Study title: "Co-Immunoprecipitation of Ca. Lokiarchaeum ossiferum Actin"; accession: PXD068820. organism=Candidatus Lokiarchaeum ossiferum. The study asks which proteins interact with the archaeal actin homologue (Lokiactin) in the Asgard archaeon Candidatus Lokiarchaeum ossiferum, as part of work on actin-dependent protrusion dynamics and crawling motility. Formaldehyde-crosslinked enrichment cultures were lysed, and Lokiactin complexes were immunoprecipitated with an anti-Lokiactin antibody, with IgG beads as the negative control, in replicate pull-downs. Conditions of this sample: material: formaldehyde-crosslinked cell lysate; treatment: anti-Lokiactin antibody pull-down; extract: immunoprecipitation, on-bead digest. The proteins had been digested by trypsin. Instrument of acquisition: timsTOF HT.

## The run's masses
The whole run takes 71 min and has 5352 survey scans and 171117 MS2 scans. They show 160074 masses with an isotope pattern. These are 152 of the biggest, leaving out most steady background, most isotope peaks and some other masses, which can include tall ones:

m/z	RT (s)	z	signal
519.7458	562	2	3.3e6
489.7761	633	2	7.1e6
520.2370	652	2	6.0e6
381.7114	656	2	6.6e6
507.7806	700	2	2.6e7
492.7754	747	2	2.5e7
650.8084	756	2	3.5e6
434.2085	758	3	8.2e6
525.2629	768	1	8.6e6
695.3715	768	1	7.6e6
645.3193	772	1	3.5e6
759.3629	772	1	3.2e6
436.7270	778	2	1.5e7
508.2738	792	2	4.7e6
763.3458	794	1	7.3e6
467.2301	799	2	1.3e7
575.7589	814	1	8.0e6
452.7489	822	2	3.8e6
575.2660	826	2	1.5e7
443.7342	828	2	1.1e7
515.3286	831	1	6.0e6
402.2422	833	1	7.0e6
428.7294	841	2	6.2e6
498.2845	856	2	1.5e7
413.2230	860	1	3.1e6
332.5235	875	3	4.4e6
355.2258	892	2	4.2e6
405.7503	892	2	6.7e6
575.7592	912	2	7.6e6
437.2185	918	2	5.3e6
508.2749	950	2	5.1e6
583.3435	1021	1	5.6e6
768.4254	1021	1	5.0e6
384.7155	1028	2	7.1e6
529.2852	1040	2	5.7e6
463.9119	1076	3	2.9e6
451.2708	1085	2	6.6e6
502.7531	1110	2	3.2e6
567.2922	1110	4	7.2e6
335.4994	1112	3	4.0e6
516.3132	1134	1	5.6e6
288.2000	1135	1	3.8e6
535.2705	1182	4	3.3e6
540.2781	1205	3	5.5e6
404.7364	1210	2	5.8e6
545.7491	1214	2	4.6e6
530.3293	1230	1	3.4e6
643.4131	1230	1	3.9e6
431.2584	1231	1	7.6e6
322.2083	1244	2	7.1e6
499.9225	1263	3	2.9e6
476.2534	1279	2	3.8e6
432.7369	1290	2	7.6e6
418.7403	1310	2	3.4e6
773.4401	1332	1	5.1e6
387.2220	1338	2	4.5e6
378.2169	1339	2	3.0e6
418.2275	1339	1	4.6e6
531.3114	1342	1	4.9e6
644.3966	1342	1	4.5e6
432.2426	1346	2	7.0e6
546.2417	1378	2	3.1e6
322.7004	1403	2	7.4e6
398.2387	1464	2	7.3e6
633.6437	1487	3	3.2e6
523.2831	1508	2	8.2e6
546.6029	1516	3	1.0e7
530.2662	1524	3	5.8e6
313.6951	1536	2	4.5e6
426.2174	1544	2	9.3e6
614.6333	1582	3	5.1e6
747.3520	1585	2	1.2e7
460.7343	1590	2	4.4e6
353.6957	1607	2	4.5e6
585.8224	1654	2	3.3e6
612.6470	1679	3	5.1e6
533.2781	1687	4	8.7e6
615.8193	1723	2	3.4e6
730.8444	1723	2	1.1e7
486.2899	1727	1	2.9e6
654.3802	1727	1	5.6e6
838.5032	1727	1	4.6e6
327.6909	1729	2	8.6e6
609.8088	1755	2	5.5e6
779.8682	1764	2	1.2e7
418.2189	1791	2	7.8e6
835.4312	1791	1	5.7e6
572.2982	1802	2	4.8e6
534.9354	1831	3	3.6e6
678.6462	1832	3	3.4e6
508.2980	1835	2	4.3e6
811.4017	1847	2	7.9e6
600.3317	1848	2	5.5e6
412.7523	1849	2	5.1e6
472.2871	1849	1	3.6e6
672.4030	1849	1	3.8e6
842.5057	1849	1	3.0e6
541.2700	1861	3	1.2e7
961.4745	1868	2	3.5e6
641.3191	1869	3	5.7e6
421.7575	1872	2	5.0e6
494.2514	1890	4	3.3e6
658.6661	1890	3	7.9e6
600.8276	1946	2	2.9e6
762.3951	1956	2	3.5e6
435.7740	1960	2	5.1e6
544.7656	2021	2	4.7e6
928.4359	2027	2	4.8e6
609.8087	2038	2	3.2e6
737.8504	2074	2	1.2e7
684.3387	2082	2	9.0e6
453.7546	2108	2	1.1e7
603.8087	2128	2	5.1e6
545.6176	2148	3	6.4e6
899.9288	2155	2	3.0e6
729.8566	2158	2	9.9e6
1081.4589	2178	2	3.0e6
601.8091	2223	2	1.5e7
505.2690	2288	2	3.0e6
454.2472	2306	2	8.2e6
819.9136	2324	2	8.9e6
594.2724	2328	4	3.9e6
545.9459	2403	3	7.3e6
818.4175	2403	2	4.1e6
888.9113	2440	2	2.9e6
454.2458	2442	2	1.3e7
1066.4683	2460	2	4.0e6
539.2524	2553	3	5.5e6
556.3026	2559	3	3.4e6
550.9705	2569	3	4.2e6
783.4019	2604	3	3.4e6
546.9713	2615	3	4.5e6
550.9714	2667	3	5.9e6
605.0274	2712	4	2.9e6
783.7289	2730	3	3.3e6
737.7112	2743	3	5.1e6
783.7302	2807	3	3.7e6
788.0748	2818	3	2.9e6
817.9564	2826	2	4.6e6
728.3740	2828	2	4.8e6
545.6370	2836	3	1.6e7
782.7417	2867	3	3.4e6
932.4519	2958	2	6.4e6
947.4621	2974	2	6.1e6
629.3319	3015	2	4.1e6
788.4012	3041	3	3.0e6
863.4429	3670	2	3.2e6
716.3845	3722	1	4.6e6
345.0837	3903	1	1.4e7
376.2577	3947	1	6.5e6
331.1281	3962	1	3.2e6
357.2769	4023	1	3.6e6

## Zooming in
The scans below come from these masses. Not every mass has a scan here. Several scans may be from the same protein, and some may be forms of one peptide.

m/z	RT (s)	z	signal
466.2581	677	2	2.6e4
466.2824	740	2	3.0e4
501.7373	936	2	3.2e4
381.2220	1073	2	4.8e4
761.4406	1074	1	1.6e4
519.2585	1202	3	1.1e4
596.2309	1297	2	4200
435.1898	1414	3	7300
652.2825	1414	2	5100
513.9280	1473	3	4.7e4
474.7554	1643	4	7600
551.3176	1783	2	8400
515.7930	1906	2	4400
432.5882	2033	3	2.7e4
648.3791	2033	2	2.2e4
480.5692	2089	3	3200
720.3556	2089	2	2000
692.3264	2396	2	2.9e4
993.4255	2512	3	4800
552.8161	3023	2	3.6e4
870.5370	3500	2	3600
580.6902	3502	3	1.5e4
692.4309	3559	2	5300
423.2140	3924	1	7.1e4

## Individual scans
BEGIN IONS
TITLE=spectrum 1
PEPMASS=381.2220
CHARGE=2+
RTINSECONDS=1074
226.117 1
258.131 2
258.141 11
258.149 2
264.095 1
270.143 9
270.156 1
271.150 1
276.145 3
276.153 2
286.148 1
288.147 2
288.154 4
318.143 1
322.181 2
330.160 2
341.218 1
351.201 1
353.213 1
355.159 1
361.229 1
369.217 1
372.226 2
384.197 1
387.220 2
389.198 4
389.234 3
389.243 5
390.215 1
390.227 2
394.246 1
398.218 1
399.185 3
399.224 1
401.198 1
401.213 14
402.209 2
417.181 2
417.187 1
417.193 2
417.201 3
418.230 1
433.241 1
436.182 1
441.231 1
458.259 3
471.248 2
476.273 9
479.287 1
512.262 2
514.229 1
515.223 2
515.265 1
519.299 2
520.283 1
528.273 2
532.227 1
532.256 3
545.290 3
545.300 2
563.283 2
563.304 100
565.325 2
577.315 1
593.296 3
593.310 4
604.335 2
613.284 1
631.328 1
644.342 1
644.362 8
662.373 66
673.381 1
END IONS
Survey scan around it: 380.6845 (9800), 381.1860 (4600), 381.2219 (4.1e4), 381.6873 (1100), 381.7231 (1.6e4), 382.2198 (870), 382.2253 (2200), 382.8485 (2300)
Sequence: VVSSLEK, confident
Fragment annotation:
m/z 258.149: y2-H2O+
m/z 270.143: internal-SSL-H2O
m/z 276.153: y2+
m/z 288.154: internal-SSL
m/z 389.243: y3+
m/z 417.201: internal-SSLE
m/z 458.259: y4-H2O+
m/z 476.273: y4+
m/z 545.290: y5-H2O+
m/z 563.304: y5+
m/z 644.362: y6-H2O+
m/z 662.373: y6+

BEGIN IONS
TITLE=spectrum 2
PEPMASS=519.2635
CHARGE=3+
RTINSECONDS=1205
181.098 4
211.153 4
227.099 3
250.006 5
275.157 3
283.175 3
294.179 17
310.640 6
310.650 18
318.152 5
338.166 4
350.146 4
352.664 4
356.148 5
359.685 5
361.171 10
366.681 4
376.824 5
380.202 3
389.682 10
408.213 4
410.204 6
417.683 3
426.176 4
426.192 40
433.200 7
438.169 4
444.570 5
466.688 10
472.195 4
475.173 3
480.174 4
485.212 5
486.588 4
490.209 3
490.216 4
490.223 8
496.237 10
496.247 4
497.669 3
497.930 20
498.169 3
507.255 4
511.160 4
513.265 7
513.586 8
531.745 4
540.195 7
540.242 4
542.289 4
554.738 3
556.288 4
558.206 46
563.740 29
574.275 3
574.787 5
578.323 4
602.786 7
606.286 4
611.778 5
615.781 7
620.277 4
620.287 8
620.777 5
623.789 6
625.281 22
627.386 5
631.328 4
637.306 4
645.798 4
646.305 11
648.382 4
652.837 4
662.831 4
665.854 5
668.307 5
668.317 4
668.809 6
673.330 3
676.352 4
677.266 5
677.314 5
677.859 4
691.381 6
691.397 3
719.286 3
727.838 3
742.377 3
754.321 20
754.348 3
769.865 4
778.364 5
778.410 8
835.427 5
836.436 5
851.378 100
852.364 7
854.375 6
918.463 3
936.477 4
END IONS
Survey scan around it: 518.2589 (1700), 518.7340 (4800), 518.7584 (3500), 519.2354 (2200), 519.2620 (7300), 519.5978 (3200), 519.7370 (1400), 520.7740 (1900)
Sequence: HRNPDTGSGGM[Oxidation]LLGK, confident
Fragment annotation:
m/z 310.650: b5++
m/z 352.664: b6-NH3++
m/z 361.171: b6++
m/z 389.682: b7++
m/z 408.213: b3+
m/z 433.200: b8++
m/z 490.223: b10++
m/z 497.930: p-CH4SO+++
m/z 513.265: p-H2O+++
m/z 513.586: p-NH3+++
m/z 554.738: b11-H2O++
m/z 563.740: b11++
m/z 574.787: y12++
m/z 611.778: b12-NH3++
m/z 620.277: b12++
m/z 620.287: b5+
m/z 620.777: b12++ 13C
m/z 627.386: y7-CH4SO+
m/z 668.307: b13-NH3++
m/z 668.809: b13-NH3++ 13C
m/z 691.381: y7+
m/z 778.364: b7+
m/z 778.410: y8+
m/z 835.427: y9+
m/z 918.463: y10-H2O+
m/z 936.477: y10+
Probably co-isolated: ANPEESDFK, 2+, precursor 518.73. Ions: y4+ 496.237, y5+ 625.281, y6+ 754.321, y7+ 851.378

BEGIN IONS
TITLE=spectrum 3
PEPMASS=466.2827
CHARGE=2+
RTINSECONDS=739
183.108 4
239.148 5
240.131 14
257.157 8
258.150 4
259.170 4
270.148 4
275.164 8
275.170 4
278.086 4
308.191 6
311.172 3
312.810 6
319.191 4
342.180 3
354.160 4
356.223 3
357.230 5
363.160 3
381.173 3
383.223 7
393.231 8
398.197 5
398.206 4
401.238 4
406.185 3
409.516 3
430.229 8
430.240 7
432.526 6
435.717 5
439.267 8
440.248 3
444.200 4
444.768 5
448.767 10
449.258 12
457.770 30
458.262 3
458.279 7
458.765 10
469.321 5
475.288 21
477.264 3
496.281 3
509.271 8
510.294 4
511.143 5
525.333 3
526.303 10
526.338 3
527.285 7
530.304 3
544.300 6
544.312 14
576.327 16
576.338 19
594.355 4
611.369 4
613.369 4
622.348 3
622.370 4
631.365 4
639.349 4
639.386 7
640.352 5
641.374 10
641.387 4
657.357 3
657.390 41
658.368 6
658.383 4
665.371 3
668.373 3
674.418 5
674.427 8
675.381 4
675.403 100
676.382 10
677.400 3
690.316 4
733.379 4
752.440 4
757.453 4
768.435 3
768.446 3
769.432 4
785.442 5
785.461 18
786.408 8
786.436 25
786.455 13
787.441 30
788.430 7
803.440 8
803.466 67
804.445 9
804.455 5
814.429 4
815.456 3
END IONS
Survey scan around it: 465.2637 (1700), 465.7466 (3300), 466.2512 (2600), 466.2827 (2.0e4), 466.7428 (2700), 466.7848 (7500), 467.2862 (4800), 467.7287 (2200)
Sequence: KQVTSIQK, confident
Fragment annotation:
m/z 239.148: b2-H2O+
m/z 240.131: b2-NH3+
m/z 257.157: b2+
m/z 275.170: y2+
m/z 356.223: b3+
m/z 393.231: b7++
m/z 401.238: internal-VTSI
m/z 430.229: internal-TSIQ
m/z 439.267: b4-H2O+
m/z 440.248: b4-NH3+
m/z 457.770: p-NH3++
m/z 458.262: y4-NH3+
m/z 475.288: y4+
m/z 526.303: b5-H2O+
m/z 527.285: b5-NH3+
m/z 544.312: b5+
m/z 576.338: y5+
m/z 639.386: b6-H2O+
m/z 657.390: b6+
m/z 658.383: y6-NH3+
m/z 675.403: y6+
m/z 757.453: a7+
m/z 768.435: b7-NH3+
m/z 785.442: b7+
m/z 786.436: y7-NH3+
m/z 803.466: y7+

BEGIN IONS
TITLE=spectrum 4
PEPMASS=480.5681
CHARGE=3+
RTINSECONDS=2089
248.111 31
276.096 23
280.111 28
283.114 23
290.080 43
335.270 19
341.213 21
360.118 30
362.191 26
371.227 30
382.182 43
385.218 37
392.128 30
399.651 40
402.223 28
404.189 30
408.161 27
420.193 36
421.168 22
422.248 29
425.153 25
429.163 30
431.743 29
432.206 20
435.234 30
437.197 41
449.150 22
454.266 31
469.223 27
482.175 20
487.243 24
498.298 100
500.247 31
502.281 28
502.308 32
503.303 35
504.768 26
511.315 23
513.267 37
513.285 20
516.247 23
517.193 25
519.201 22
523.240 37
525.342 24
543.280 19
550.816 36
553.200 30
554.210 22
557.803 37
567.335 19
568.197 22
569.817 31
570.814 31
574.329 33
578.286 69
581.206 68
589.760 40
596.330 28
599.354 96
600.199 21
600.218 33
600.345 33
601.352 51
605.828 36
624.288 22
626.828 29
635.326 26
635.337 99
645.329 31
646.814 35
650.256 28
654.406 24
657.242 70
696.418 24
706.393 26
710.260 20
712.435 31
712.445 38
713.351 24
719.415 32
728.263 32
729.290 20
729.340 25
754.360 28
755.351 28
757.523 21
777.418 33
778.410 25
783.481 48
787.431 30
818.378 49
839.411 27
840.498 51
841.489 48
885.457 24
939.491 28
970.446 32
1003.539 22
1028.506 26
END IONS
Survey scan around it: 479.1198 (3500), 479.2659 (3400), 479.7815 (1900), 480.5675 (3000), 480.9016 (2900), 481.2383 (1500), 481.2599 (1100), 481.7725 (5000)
Sequence: FC[Carbamidomethyl]EYGAITIHTK, confident
Fragment annotation:
m/z 280.111: a2+
m/z 385.218: y3+
m/z 498.298: y4+
m/z 502.281: y9++
m/z 557.803: y10-H2O++
m/z 599.354: y5+
m/z 600.218: b4+
m/z 646.814: y11++
m/z 657.242: b5+
m/z 710.260: b6-H2O+
m/z 712.435: y6+
m/z 728.263: b6+
m/z 783.481: y7+
m/z 840.498: y8+
m/z 1003.539: y9+

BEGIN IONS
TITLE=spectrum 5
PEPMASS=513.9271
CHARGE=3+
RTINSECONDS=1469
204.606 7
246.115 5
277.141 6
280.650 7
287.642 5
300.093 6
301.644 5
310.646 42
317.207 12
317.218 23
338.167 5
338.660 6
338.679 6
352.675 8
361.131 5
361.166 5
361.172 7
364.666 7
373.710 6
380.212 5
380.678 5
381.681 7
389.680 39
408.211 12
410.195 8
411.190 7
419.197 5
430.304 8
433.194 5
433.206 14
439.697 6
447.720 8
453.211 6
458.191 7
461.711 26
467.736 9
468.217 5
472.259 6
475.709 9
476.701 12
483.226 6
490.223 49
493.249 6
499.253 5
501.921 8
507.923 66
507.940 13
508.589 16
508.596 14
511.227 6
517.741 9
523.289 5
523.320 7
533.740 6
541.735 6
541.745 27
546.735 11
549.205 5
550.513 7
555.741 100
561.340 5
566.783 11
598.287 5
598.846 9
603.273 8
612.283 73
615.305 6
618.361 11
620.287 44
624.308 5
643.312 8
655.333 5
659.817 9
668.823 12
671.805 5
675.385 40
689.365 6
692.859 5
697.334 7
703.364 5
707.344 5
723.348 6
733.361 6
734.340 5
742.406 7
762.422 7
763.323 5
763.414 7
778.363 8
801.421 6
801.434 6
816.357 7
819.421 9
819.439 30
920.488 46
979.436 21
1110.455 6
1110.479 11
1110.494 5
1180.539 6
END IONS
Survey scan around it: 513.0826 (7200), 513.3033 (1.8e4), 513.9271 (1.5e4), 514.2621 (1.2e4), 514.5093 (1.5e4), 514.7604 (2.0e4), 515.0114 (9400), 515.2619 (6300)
Against scan 2, this peptide measures about 16.01 Da lighter. Recurring here: that scan's b3+, b5+, b5++, b6++, b7+, b7++, b8++ and b10++. Shifted by that mass, divided by the ion's charge: scan 2's b11++ to 555.741, b12++ to 612.283, y7+ to 675.385, y10+ to 920.488, y12++ to 566.783.
Sequence: HRNPDTGSGGMLLGK, confident
Fragment annotation:
m/z 204.606: b3++
m/z 277.141: b2-NH3+
m/z 301.644: b5-H2O++
m/z 310.646: b5++
m/z 317.218: y3+
m/z 361.172: b6++
m/z 380.212: a3+
m/z 380.678: b7-H2O++
m/z 389.680: b7++
m/z 408.211: b3+
m/z 430.304: y4+
m/z 433.194: b8++
m/z 458.191: internal-PDTGS
m/z 461.711: b9++
m/z 490.223: b10++
m/z 507.923: p-H2O+++
m/z 546.735: b11-H2O++
m/z 555.741: b11++
m/z 561.340: y5+
m/z 566.783: y12++
m/z 603.273: b5-NH3+
m/z 612.283: b12++
m/z 615.305: y13-NH3++
m/z 618.361: y6+
m/z 620.287: b5+
m/z 659.817: b13-H2O++
m/z 668.823: b13++
m/z 675.385: y7+
m/z 692.859: y14-H2O++
m/z 697.334: b14++
m/z 762.422: y8+
m/z 778.363: b7+
m/z 801.434: y9-H2O+
m/z 819.439: y9+
m/z 920.488: y10+
m/z 979.436: b10+
m/z 1110.479: b11+

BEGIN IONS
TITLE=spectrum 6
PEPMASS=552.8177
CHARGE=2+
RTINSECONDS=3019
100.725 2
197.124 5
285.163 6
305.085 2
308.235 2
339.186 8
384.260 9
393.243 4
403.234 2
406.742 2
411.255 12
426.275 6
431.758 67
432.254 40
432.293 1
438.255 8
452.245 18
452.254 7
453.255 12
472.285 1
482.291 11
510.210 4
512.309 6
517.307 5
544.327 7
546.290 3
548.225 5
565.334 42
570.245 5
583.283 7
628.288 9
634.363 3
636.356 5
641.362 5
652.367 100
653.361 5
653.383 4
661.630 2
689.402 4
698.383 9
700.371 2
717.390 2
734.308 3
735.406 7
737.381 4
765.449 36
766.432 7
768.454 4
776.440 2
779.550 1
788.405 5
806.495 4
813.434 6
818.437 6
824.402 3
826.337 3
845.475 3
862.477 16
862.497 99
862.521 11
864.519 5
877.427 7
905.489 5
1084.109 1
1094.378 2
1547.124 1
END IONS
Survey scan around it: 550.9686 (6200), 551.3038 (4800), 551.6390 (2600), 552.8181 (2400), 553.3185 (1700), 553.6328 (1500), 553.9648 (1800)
Sequence: EIPLSITFGK, confident
Fragment annotation:
m/z 431.758: y8++
m/z 452.254: y4+
m/z 512.309: internal-PLSIT
m/z 565.334: y5+
m/z 634.363: y6-H2O+
m/z 652.367: y6+
m/z 653.383: b6+
m/z 765.449: y7+
m/z 845.475: y8-NH3+
m/z 862.497: y8+

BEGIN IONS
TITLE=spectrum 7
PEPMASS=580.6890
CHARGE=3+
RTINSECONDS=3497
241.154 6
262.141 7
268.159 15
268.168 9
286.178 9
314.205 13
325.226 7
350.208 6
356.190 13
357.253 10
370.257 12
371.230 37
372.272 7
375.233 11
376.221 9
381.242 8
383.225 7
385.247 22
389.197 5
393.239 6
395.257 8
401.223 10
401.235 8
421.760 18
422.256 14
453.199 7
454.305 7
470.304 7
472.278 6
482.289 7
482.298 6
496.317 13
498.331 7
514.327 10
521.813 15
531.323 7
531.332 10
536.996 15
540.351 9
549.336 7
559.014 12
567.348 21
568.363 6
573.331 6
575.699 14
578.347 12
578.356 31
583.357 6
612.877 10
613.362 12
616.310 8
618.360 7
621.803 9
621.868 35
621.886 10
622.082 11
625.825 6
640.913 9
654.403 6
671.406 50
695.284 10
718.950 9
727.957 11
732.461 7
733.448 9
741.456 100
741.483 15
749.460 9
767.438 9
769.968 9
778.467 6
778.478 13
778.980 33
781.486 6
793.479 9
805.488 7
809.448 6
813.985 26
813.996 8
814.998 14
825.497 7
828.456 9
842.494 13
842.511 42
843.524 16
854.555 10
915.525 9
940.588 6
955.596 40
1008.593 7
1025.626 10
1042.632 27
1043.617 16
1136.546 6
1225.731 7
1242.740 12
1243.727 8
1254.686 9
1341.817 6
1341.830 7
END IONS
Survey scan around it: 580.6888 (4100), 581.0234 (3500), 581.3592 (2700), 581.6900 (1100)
Sequence: IATLVSLSLTPLRIDK, confident
Fragment annotation:
m/z 262.141: y2+
m/z 268.168: b3-H2O+
m/z 286.178: b3+
m/z 371.230: y6++
m/z 381.242: b4-H2O+
m/z 385.247: internal-ATLV
m/z 421.760: y7++
m/z 498.331: b5+
m/z 521.813: y9++
m/z 531.323: y4+
m/z 567.348: b6-H2O+
m/z 578.356: y10++
m/z 612.877: y11-H2O++
m/z 613.362: y11-NH3++
m/z 621.868: y11++
m/z 671.406: y12++
m/z 718.950: y13-H2O++
m/z 727.957: y13++
m/z 741.456: y6+
m/z 769.968: y14-NH3++
m/z 778.478: y14++
m/z 805.488: y15-NH3++
m/z 813.996: y15++
m/z 825.497: y7-NH3+
m/z 842.511: y7+
m/z 955.596: y8+
m/z 1042.632: y9+
m/z 1225.731: y11-NH3+
m/z 1242.740: y11+
m/z 1341.817: y12+

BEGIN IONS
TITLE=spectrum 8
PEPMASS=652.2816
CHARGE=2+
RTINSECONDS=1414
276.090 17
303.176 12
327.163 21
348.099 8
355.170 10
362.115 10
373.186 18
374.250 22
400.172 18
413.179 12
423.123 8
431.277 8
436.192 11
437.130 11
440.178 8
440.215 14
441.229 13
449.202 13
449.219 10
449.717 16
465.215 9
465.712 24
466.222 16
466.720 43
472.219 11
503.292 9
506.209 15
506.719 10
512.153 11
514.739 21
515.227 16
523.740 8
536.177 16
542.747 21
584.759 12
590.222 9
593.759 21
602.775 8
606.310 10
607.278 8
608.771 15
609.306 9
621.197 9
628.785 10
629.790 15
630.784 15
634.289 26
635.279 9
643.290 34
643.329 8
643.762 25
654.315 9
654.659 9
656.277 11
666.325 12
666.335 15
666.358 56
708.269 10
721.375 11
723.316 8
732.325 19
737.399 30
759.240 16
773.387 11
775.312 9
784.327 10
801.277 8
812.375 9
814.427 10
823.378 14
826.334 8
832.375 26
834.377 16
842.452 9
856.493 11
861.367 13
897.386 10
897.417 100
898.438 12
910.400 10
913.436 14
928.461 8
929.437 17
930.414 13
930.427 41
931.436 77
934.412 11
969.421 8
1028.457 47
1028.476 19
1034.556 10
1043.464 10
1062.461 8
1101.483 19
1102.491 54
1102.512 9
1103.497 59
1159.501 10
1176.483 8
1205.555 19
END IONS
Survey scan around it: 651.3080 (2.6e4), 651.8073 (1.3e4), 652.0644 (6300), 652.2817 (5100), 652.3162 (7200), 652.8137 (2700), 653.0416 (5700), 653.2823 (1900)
Sequence: SGMMC[Carbamidomethyl]AYEARK, confident
Fragment annotation:
m/z 374.250: y3+
m/z 423.123: internal-MMC[Carbamidomethyl]
m/z 440.215: y7-H2O++
m/z 449.219: y7++
m/z 503.292: y4+
m/z 514.739: y8++
m/z 608.771: y10++
m/z 643.290: p-H2O++
m/z 643.762: p-NH3++
m/z 666.358: y5+
m/z 737.399: y6+
m/z 801.277: b7+
m/z 897.417: y7+
m/z 1028.457: y8+
m/z 1159.501: y9+

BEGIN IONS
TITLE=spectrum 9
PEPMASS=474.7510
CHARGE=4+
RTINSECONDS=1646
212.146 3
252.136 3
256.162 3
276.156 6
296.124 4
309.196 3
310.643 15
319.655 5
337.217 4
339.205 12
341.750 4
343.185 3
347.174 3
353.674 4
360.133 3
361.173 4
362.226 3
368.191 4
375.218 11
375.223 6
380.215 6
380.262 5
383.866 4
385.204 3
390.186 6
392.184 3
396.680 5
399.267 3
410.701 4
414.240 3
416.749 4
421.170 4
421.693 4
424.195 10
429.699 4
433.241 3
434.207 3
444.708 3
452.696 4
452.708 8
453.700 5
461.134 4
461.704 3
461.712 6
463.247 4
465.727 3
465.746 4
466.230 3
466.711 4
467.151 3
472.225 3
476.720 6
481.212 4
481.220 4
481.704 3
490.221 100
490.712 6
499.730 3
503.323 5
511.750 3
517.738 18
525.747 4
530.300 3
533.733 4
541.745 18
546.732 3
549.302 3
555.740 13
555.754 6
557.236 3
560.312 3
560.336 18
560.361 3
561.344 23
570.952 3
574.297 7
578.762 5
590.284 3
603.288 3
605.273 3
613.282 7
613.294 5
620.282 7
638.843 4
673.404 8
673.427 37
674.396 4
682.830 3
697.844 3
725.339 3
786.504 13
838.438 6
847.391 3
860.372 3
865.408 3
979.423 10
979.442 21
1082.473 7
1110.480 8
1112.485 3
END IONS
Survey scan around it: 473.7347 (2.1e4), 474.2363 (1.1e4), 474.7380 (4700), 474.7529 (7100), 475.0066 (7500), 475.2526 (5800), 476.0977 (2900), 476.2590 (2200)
Relative to scan 5, the neutral mass is about 356.22 Da heavier. Shared peaks include scan 5's b5+, b5++, b6++, b9++, b10+, b10++, b11+ and b11++. Shifted by that mass: that scan's y3+ to 673.427 (y6+ here), y4+ to 786.504 (y7+ here).
Sequence: HRNPDTGSGGMLLGKVEK, confident
Fragment annotation:
m/z 276.156: y2+
m/z 310.643: b5++
m/z 337.217: y6++
m/z 361.173: b6++
m/z 375.223: y3+
m/z 380.215: a3+
m/z 424.195: b8-H2O++
m/z 452.708: b9-H2O++
m/z 461.712: b9++
m/z 481.212: b10-H2O++
m/z 481.704: b10-NH3++
m/z 490.221: b10++
m/z 503.323: y4+
m/z 546.732: b11-H2O++
m/z 555.740: b11++
m/z 560.336: y5+
m/z 603.288: b12-H2O++
m/z 620.282: b5+
m/z 638.843: y13++
m/z 673.427: y6+
m/z 786.504: y7+
m/z 847.391: b8-H2O+
m/z 865.408: b8+
m/z 979.442: b10+
m/z 1110.480: b11+

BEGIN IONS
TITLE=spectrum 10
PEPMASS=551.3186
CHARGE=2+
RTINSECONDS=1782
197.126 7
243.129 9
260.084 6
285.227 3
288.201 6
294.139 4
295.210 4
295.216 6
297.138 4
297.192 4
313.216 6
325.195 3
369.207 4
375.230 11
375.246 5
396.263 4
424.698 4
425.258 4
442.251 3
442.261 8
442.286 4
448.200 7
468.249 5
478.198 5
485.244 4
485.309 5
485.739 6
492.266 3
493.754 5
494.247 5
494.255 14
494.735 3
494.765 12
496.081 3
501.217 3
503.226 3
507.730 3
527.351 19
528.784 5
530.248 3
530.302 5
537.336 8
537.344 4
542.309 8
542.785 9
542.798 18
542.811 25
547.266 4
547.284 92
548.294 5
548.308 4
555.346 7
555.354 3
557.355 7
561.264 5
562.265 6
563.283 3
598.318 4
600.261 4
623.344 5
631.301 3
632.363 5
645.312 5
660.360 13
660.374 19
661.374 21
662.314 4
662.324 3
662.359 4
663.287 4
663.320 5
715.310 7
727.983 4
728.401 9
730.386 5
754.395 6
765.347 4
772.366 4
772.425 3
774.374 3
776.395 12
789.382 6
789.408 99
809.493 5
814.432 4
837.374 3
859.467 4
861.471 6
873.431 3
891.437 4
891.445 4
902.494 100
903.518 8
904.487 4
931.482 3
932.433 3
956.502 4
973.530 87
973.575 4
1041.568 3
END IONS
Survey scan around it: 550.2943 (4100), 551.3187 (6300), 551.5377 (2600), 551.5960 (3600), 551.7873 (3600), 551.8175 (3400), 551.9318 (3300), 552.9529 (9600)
Sequence: KAIEIGDSLR, confident
Fragment annotation:
m/z 285.227: a3+
m/z 288.201: y2+
m/z 295.210: b3-H2O+
m/z 375.230: y3+
m/z 442.261: b4+
m/z 527.351: a5+
m/z 530.248: y5-NH3+
m/z 537.336: b5-H2O+
m/z 542.309: p-H2O++
m/z 542.798: p-NH3++
m/z 547.284: y5+
m/z 555.346: b5+
m/z 660.374: y6+
m/z 789.408: y7+
m/z 814.432: b8+
m/z 902.494: y8+
m/z 956.502: y9-NH3+
m/z 973.530: y9+

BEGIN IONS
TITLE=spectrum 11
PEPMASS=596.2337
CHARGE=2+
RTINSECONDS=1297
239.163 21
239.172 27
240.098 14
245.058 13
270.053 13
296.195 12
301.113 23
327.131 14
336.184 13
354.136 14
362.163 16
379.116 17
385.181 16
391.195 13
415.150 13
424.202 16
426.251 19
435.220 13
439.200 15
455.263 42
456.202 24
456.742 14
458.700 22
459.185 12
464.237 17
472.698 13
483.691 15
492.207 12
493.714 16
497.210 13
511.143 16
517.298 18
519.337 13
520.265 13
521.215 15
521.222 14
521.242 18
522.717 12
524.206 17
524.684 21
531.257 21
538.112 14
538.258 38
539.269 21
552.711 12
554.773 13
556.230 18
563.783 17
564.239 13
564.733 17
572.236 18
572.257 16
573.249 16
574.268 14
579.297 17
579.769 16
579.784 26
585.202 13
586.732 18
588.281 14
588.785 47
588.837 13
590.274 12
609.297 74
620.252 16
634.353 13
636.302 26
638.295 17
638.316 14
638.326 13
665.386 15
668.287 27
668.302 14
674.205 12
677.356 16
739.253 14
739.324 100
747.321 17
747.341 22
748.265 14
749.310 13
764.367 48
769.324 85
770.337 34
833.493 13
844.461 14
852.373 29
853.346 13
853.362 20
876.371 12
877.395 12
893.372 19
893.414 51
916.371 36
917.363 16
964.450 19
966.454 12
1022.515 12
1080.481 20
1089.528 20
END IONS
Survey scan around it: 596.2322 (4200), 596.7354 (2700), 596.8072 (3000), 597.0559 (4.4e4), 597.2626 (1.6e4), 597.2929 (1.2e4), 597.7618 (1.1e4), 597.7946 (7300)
Sequence: SGMM[Oxidation]C[Carbamidomethyl]AYEAR, fairly confident
Fragment annotation:
m/z 492.207: y8-CH4SO++
m/z 521.242: y4-NH3+
m/z 524.206: y8++
m/z 538.258: y4+
m/z 552.711: y9++
m/z 609.297: y5+
m/z 769.324: y6+
m/z 916.371: y7+

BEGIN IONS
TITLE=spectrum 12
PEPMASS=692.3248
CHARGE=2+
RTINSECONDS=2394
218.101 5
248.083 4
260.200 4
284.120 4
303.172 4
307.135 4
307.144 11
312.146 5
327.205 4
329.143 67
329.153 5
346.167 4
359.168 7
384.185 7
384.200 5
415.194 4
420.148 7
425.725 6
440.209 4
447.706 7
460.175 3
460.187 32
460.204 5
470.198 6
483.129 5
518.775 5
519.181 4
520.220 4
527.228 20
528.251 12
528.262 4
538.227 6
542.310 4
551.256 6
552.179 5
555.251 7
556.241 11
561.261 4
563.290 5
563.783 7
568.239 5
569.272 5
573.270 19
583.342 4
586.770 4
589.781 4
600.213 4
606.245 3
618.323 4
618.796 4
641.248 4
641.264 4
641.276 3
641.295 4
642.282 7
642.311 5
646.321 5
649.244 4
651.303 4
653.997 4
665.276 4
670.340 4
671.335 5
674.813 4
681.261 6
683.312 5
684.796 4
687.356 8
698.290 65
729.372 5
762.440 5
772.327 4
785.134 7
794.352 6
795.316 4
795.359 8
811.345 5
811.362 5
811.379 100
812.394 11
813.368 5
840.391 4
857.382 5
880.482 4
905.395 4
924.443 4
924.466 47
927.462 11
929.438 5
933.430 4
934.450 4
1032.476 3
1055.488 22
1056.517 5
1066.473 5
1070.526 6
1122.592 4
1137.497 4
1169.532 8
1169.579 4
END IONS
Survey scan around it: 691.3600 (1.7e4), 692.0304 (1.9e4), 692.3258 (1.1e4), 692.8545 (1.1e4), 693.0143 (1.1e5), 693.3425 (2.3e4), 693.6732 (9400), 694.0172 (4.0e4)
Sequence: DVNMIIGNGYC[Carbamidomethyl]K, confident
Fragment annotation:
m/z 307.144: y2+
m/z 329.143: b3+
m/z 460.187: b4+
m/z 470.198: y3+
m/z 527.228: y4+
m/z 528.251: y9++
m/z 555.251: b5-H2O+
m/z 556.241: b5-NH3+
m/z 573.270: b5+
m/z 641.276: y5+
m/z 681.261: y6-NH3+
m/z 683.312: p-H2O++
m/z 698.290: y6+
m/z 794.352: y7-NH3+
m/z 811.379: y7+
m/z 840.391: b8-NH3+
m/z 924.466: y8+
m/z 1055.488: y9+
m/z 1169.532: y10+

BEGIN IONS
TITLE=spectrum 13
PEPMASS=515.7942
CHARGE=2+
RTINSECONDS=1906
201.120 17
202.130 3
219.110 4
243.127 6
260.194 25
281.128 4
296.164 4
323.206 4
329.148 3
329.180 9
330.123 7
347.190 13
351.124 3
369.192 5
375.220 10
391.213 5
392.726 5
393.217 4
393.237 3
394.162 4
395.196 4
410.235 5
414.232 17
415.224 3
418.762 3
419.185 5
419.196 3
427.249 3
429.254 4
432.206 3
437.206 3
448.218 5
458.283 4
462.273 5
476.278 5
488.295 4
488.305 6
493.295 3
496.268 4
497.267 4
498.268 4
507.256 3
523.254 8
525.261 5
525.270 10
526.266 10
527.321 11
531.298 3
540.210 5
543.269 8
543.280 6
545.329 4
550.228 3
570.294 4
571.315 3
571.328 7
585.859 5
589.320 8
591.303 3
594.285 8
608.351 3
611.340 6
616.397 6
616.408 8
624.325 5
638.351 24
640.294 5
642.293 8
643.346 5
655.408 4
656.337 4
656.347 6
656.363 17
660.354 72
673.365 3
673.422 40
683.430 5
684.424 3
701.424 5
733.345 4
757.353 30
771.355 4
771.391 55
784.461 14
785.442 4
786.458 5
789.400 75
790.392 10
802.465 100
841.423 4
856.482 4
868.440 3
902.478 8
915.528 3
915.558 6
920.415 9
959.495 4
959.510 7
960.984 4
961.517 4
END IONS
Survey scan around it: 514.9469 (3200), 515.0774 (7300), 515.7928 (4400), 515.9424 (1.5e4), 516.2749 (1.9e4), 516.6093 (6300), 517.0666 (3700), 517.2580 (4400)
Sequence: DLEGKIDLK, confident
Fragment annotation:
m/z 201.120: a2+
m/z 260.194: y2+
m/z 375.220: y3+
m/z 392.726: y7-H2O++
m/z 393.217: y7-NH3++
m/z 414.232: internal-GKID
m/z 458.283: y8++
m/z 488.305: y4+
m/z 525.270: b5-H2O+
m/z 543.280: b5+
m/z 616.408: y5+
m/z 638.351: b6-H2O+
m/z 655.408: y6-H2O+
m/z 656.363: b6+
m/z 673.422: y6+
m/z 771.391: b7+
m/z 784.461: y7-H2O+
m/z 785.442: y7-NH3+
m/z 802.465: y7+
m/z 915.558: y8+
Probably co-isolated: AGLEAEIEAK, 2+, precursor 515.78. Ions: y3+ 347.190, y5+ 589.320, y6+ 660.354, y7+ 789.400, y8+ 902.478, y9+ 959.510

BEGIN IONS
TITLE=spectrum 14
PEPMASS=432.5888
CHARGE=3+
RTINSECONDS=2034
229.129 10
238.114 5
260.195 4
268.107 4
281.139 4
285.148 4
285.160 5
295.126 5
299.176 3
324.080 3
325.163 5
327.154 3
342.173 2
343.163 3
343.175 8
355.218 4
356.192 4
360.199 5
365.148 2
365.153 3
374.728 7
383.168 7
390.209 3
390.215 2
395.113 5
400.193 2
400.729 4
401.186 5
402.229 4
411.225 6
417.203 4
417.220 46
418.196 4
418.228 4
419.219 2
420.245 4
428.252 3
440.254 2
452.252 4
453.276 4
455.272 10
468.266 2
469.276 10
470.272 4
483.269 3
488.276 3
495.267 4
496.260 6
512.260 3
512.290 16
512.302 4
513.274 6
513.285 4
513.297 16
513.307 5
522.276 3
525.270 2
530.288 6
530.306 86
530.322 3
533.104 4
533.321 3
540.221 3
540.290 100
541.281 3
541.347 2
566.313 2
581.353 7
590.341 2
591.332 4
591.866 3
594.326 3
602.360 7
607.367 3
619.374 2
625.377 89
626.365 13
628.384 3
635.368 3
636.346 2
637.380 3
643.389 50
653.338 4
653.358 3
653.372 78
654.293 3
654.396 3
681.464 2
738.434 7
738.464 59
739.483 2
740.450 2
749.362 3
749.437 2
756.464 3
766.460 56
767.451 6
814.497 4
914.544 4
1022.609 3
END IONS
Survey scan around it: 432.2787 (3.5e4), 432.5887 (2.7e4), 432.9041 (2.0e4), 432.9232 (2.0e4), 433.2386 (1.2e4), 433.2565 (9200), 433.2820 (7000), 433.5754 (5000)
Sequence: RAGPTGLILGNAR, confident
Fragment annotation:
m/z 229.129: y2-NH3+
m/z 343.175: y3-NH3+
m/z 356.192: internal-LGNA
m/z 360.199: y3+
m/z 374.728: b8-H2O++
m/z 400.193: y4-NH3+
m/z 417.220: y4+
m/z 455.272: a5+
m/z 483.269: b5+
m/z 513.274: y5-NH3+
m/z 522.276: b6-H2O+
m/z 530.306: y5+
m/z 540.290: b6+
m/z 625.377: a7+
m/z 626.365: y6-NH3+
m/z 635.368: b7-H2O+
m/z 636.346: b7-NH3+
m/z 643.389: y6+
m/z 653.372: b7+
m/z 738.464: a8+
m/z 749.437: b8-NH3+
m/z 756.464: y7+
m/z 766.460: b8+
m/z 914.544: y9+

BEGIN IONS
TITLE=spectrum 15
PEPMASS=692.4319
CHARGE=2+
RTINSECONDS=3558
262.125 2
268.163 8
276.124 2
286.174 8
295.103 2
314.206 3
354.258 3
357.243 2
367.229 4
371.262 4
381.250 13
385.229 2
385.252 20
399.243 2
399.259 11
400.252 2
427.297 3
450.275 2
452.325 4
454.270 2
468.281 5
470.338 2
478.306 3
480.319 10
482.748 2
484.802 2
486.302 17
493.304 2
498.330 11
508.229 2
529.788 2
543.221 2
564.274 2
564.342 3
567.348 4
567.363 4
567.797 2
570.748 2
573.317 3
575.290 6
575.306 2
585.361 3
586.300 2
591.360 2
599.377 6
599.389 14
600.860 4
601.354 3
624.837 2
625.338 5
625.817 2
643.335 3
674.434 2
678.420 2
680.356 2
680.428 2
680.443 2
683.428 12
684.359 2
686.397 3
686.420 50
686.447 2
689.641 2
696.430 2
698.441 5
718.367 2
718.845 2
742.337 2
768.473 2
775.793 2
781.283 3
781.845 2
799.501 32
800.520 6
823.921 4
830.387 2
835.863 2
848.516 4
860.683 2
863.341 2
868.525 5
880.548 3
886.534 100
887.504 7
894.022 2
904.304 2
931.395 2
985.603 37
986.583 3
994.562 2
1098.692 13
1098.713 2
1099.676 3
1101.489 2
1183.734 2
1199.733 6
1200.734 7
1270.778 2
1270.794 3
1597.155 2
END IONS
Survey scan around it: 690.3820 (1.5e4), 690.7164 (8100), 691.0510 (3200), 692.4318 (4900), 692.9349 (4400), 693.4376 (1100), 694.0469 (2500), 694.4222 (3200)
Against scan 7, this peptide measures about 356.20 Da lighter. The peaks in common include scan 7's b3+ and b5+. Moved by the same mass, divided by the ion's charge: that scan's y6+ to 385.252 (y3+ here), y7+ to 486.302 (y4+ here), y8+ to 599.389 (y5+ here), y9+ to 686.420 (y6+ here), y10++ to 400.252 (y7++ here).
Sequence: IATLVSLSLTPLR, confident
Fragment annotation:
m/z 268.163: b3-H2O+
m/z 286.174: b3+
m/z 314.206: internal-TLV
m/z 371.262: a4+
m/z 381.250: b4-H2O+
m/z 385.252: y3+
m/z 399.259: b4+
m/z 400.252: y7++
m/z 480.319: b5-H2O+
m/z 486.302: y4+
m/z 493.304: y9++
m/z 498.330: b5+
m/z 567.348: b6-H2O+
m/z 585.361: b6+
m/z 591.360: y11-H2O++
m/z 599.389: y5+
m/z 680.428: b7-H2O+
m/z 683.428: p-H2O++
m/z 686.420: y6+
m/z 698.441: b7+
m/z 799.501: y7+
m/z 868.525: y8-H2O+
m/z 880.548: b9-H2O+
m/z 886.534: y8+
m/z 985.603: y9+
m/z 1098.692: y10+
m/z 1199.733: y11+
m/z 1200.734: y11+ 13C
m/z 1270.778: y12+

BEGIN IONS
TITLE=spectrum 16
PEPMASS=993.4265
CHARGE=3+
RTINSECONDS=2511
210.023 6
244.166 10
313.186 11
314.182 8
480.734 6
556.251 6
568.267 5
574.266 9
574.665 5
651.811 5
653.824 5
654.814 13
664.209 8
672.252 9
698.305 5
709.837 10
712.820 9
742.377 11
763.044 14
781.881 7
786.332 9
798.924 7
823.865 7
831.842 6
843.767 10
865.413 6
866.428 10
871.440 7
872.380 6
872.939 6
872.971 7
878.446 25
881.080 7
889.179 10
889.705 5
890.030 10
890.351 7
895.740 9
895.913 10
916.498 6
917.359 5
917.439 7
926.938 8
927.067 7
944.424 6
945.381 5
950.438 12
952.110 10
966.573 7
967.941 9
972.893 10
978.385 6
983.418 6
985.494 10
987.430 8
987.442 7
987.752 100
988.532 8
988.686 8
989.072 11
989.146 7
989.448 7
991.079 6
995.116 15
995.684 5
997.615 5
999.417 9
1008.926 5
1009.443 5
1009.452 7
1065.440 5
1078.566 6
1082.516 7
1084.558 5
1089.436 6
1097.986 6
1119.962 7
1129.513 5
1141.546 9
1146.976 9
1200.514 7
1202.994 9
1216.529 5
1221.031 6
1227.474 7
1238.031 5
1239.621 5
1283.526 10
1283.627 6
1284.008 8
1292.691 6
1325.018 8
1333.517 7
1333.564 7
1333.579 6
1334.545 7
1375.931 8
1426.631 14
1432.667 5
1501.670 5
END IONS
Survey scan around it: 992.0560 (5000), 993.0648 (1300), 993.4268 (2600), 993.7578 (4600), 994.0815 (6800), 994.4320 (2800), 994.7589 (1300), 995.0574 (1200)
Sequence: QAITC[Carbamidomethyl]DLC[Carbamidomethyl]ESTEFDKPQC[Carbamidomethyl]VEYC[Carbamidomethyl]PK, fairly confident
Fragment annotation:
m/z 244.166: y2+
m/z 313.186: b3+
m/z 556.251: b5-H2O+
m/z 574.266: b5+
m/z 654.814: y10++
m/z 927.067: y22+++
m/z 944.424: y15++
m/z 945.381: b8-NH3+
m/z 987.430: p-H2O+++
m/z 987.752: p-NH3+++
m/z 1008.926: y16++
m/z 1065.440: y8-H2O+
m/z 1202.994: y19++
m/z 1325.018: y21-NH3++
m/z 1333.564: y21++

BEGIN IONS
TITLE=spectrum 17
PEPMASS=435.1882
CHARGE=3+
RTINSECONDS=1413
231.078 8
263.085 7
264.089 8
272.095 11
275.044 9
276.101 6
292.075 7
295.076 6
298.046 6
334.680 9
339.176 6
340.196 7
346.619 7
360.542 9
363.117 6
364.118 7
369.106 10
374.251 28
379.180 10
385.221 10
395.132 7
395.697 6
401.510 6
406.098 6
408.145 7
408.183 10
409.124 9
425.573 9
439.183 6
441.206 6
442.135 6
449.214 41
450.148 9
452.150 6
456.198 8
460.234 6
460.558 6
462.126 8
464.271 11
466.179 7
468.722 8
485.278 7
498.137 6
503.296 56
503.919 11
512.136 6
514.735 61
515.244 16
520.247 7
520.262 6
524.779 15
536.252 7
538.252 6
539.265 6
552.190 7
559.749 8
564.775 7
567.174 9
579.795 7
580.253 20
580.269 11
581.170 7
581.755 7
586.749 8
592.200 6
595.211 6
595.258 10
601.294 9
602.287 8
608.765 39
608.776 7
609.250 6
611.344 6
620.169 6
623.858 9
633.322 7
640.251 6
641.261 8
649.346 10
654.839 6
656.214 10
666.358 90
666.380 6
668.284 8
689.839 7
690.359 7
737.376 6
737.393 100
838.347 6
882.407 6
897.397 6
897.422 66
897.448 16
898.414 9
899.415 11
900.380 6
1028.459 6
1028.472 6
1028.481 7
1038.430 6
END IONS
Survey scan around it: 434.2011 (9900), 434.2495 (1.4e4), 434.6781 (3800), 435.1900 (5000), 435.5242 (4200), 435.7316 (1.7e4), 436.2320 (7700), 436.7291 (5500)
Same neutral mass as scan 8, at another charge and at about the same time. The peaks in common include that scan's y4+, y5+, y6+, y7+, y7++, y8+, y8++ and y10++.
Sequence: SGMMC[Carbamidomethyl]AYEARK, confident
Fragment annotation:
m/z 276.101: b3+
m/z 363.117: internal-MC[Carbamidomethyl]A
m/z 374.251: y3+
m/z 449.214: y7++
m/z 485.278: y4-H2O+
m/z 503.296: y4+
m/z 514.735: y8++
m/z 520.247: internal-YEAR
m/z 567.174: b5+
m/z 580.253: y9++
m/z 608.765: y10++
m/z 666.358: y5+
m/z 737.393: y6+
m/z 897.422: y7+
m/z 1028.459: y8+

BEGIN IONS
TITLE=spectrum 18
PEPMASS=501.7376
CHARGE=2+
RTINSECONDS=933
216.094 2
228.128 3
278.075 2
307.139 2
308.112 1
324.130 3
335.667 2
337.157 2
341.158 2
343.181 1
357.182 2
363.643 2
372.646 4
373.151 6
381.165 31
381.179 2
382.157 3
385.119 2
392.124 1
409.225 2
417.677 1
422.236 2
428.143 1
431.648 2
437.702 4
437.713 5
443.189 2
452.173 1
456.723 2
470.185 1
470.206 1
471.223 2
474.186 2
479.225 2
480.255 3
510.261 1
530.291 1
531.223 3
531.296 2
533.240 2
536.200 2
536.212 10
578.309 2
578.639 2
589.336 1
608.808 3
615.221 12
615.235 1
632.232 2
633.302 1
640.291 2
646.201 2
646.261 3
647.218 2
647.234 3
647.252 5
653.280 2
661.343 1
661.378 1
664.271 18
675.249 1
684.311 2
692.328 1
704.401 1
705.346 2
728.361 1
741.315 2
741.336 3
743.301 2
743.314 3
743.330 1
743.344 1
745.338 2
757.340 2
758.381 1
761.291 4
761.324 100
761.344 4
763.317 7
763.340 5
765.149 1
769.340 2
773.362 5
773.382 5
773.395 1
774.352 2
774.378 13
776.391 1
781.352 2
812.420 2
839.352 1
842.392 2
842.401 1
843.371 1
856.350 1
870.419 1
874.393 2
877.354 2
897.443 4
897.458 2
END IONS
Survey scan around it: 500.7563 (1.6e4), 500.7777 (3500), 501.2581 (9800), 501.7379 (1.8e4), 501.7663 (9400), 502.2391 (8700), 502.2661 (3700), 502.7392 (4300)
Sequence: GALPQNC[Carbamidomethyl]DK, confident
Fragment annotation:
m/z 324.130: y5-NH3++
m/z 372.646: y6-NH3++
m/z 381.165: y6++
m/z 437.713: y7++
m/z 536.212: y4+
m/z 615.221: internal-PQNC[Carbamidomethyl]D
m/z 646.261: y5-H2O+
m/z 647.252: y5-NH3+
m/z 664.271: y5+
m/z 741.336: b7+
m/z 743.314: y6-H2O+
m/z 761.324: y6+
m/z 856.350: b8+
m/z 874.393: y7+

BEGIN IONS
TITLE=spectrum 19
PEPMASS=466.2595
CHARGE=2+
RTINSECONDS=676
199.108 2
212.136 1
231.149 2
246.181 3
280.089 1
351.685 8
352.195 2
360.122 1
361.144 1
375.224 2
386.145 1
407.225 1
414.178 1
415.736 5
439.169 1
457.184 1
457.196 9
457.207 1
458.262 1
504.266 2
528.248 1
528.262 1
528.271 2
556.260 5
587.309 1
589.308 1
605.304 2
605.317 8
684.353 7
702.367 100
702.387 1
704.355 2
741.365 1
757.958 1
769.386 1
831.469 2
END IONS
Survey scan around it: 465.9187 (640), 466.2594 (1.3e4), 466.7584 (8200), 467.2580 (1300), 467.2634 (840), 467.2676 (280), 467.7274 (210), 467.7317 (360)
Sequence: TKPTEEVK, confident
Fragment annotation:
m/z 199.108: internal-PT
m/z 246.181: y2+
m/z 351.685: y6++
m/z 375.224: y3+
m/z 407.225: y7-NH3++
m/z 415.736: y7++
m/z 457.196: internal-PTEE
m/z 504.266: y4+
m/z 556.260: internal-PTEEV
m/z 587.309: y5-H2O+
m/z 605.317: y5+
m/z 684.353: y6-H2O+
m/z 702.367: y6+

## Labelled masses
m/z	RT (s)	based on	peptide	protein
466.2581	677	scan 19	TKPTEEVK	Ion-translocating oxidoreductase complex subunit B (A0ABY6HK50)
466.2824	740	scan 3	KQVTSIQK	Exosome complex component Rrp42 (A0ABY6HUP0)
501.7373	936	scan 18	GALPQNC[Carbamidomethyl]DK	L-erythro-3,5-diaminohexanoate dehydrogenase N-terminal domain-containing protein (A0ABY6HUP6)
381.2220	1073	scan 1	VVSSLEK	Exosome complex component Rrp42 (A0ABY6HUP0)
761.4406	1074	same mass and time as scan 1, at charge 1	VVSSLEK	Exosome complex component Rrp42 (A0ABY6HUP0)
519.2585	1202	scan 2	HRNPDTGSGGM[Oxidation]LLGK	L-erythro-3,5-diaminohexanoate dehydrogenase N-terminal domain-containing protein (A0ABY6HUP6)
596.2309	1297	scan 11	SGMM[Oxidation]C[Carbamidomethyl]AYEAR	L-erythro-3,5-diaminohexanoate dehydrogenase N-terminal domain-containing protein (A0ABY6HUP6)
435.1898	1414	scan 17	SGMMC[Carbamidomethyl]AYEARK	L-erythro-3,5-diaminohexanoate dehydrogenase N-terminal domain-containing protein (A0ABY6HUP6)
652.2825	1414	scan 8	SGMMC[Carbamidomethyl]AYEARK	L-erythro-3,5-diaminohexanoate dehydrogenase N-terminal domain-containing protein (A0ABY6HUP6)
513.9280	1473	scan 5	HRNPDTGSGGMLLGK	L-erythro-3,5-diaminohexanoate dehydrogenase N-terminal domain-containing protein (A0ABY6HUP6)
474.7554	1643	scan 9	HRNPDTGSGGMLLGKVEK	L-erythro-3,5-diaminohexanoate dehydrogenase N-terminal domain-containing protein (A0ABY6HUP6)
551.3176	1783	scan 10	KAIEIGDSLR	Exosome complex component Rrp42 (A0ABY6HUP0)
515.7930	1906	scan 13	DLEGKIDLK	L-erythro-3,5-diaminohexanoate dehydrogenase N-terminal domain-containing protein (A0ABY6HUP6)
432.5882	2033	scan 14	RAGPTGLILGNAR	L-erythro-3,5-diaminohexanoate dehydrogenase N-terminal domain-containing protein (A0ABY6HUP6)
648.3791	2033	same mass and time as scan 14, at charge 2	RAGPTGLILGNAR	L-erythro-3,5-diaminohexanoate dehydrogenase N-terminal domain-containing protein (A0ABY6HUP6)
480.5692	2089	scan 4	FC[Carbamidomethyl]EYGAITIHTK	Ion-translocating oxidoreductase complex subunit B (A0ABY6HK50)
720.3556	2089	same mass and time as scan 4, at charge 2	FC[Carbamidomethyl]EYGAITIHTK	Ion-translocating oxidoreductase complex subunit B (A0ABY6HK50)
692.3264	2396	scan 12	DVNMIIGNGYC[Carbamidomethyl]K	L-erythro-3,5-diaminohexanoate dehydrogenase N-terminal domain-containing protein (A0ABY6HUP6)
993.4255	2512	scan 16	QAITC[Carbamidomethyl]DLC[Carbamidomethyl]ESTEFDKPQC[Carbamidomethyl]VEYC[Carbamidomethyl]PK	Ion-translocating oxidoreductase complex subunit B (A0ABY6HK50)
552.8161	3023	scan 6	EIPLSITFGK	Exosome complex component Rrp42 (A0ABY6HUP0)
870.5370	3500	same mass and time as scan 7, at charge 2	IATLVSLSLTPLRIDK	L-erythro-3,5-diaminohexanoate dehydrogenase N-terminal domain-containing protein (A0ABY6HUP6)
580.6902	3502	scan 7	IATLVSLSLTPLRIDK	L-erythro-3,5-diaminohexanoate dehydrogenase N-terminal domain-containing protein (A0ABY6HUP6)
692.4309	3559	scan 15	IATLVSLSLTPLR	L-erythro-3,5-diaminohexanoate dehydrogenase N-terminal domain-containing protein (A0ABY6HUP6)
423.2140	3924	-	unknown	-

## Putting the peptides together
- Scans 1, 3, 6 and 10: 4 peptides of Exosome complex component Rrp42 (NEF87_002549, A0ABY6HUP0). These scans cover residues 6-12, 190-199, 228-235 and 252-261 of its 274 residues.
- Scans 2, 5, 7, 8, 9, 11, 12, 13, 14, 15, 17 and 18: 10 peptides of L-erythro-3,5-diaminohexanoate dehydrogenase N-terminal domain-containing protein (NEF87_002591, A0ABY6HUP6). These scans cover residues 17-25, 80-97, 101-109, 114-129, 198-221 and 310-321 of its 346 residues.
- Scans 4, 16 and 19: 3 peptides of Ion-translocating oxidoreductase complex subunit B (NEF87_000183, A0ABY6HK50). These scans cover residues 5-12, 106-117 and 120-143 of its 181 residues.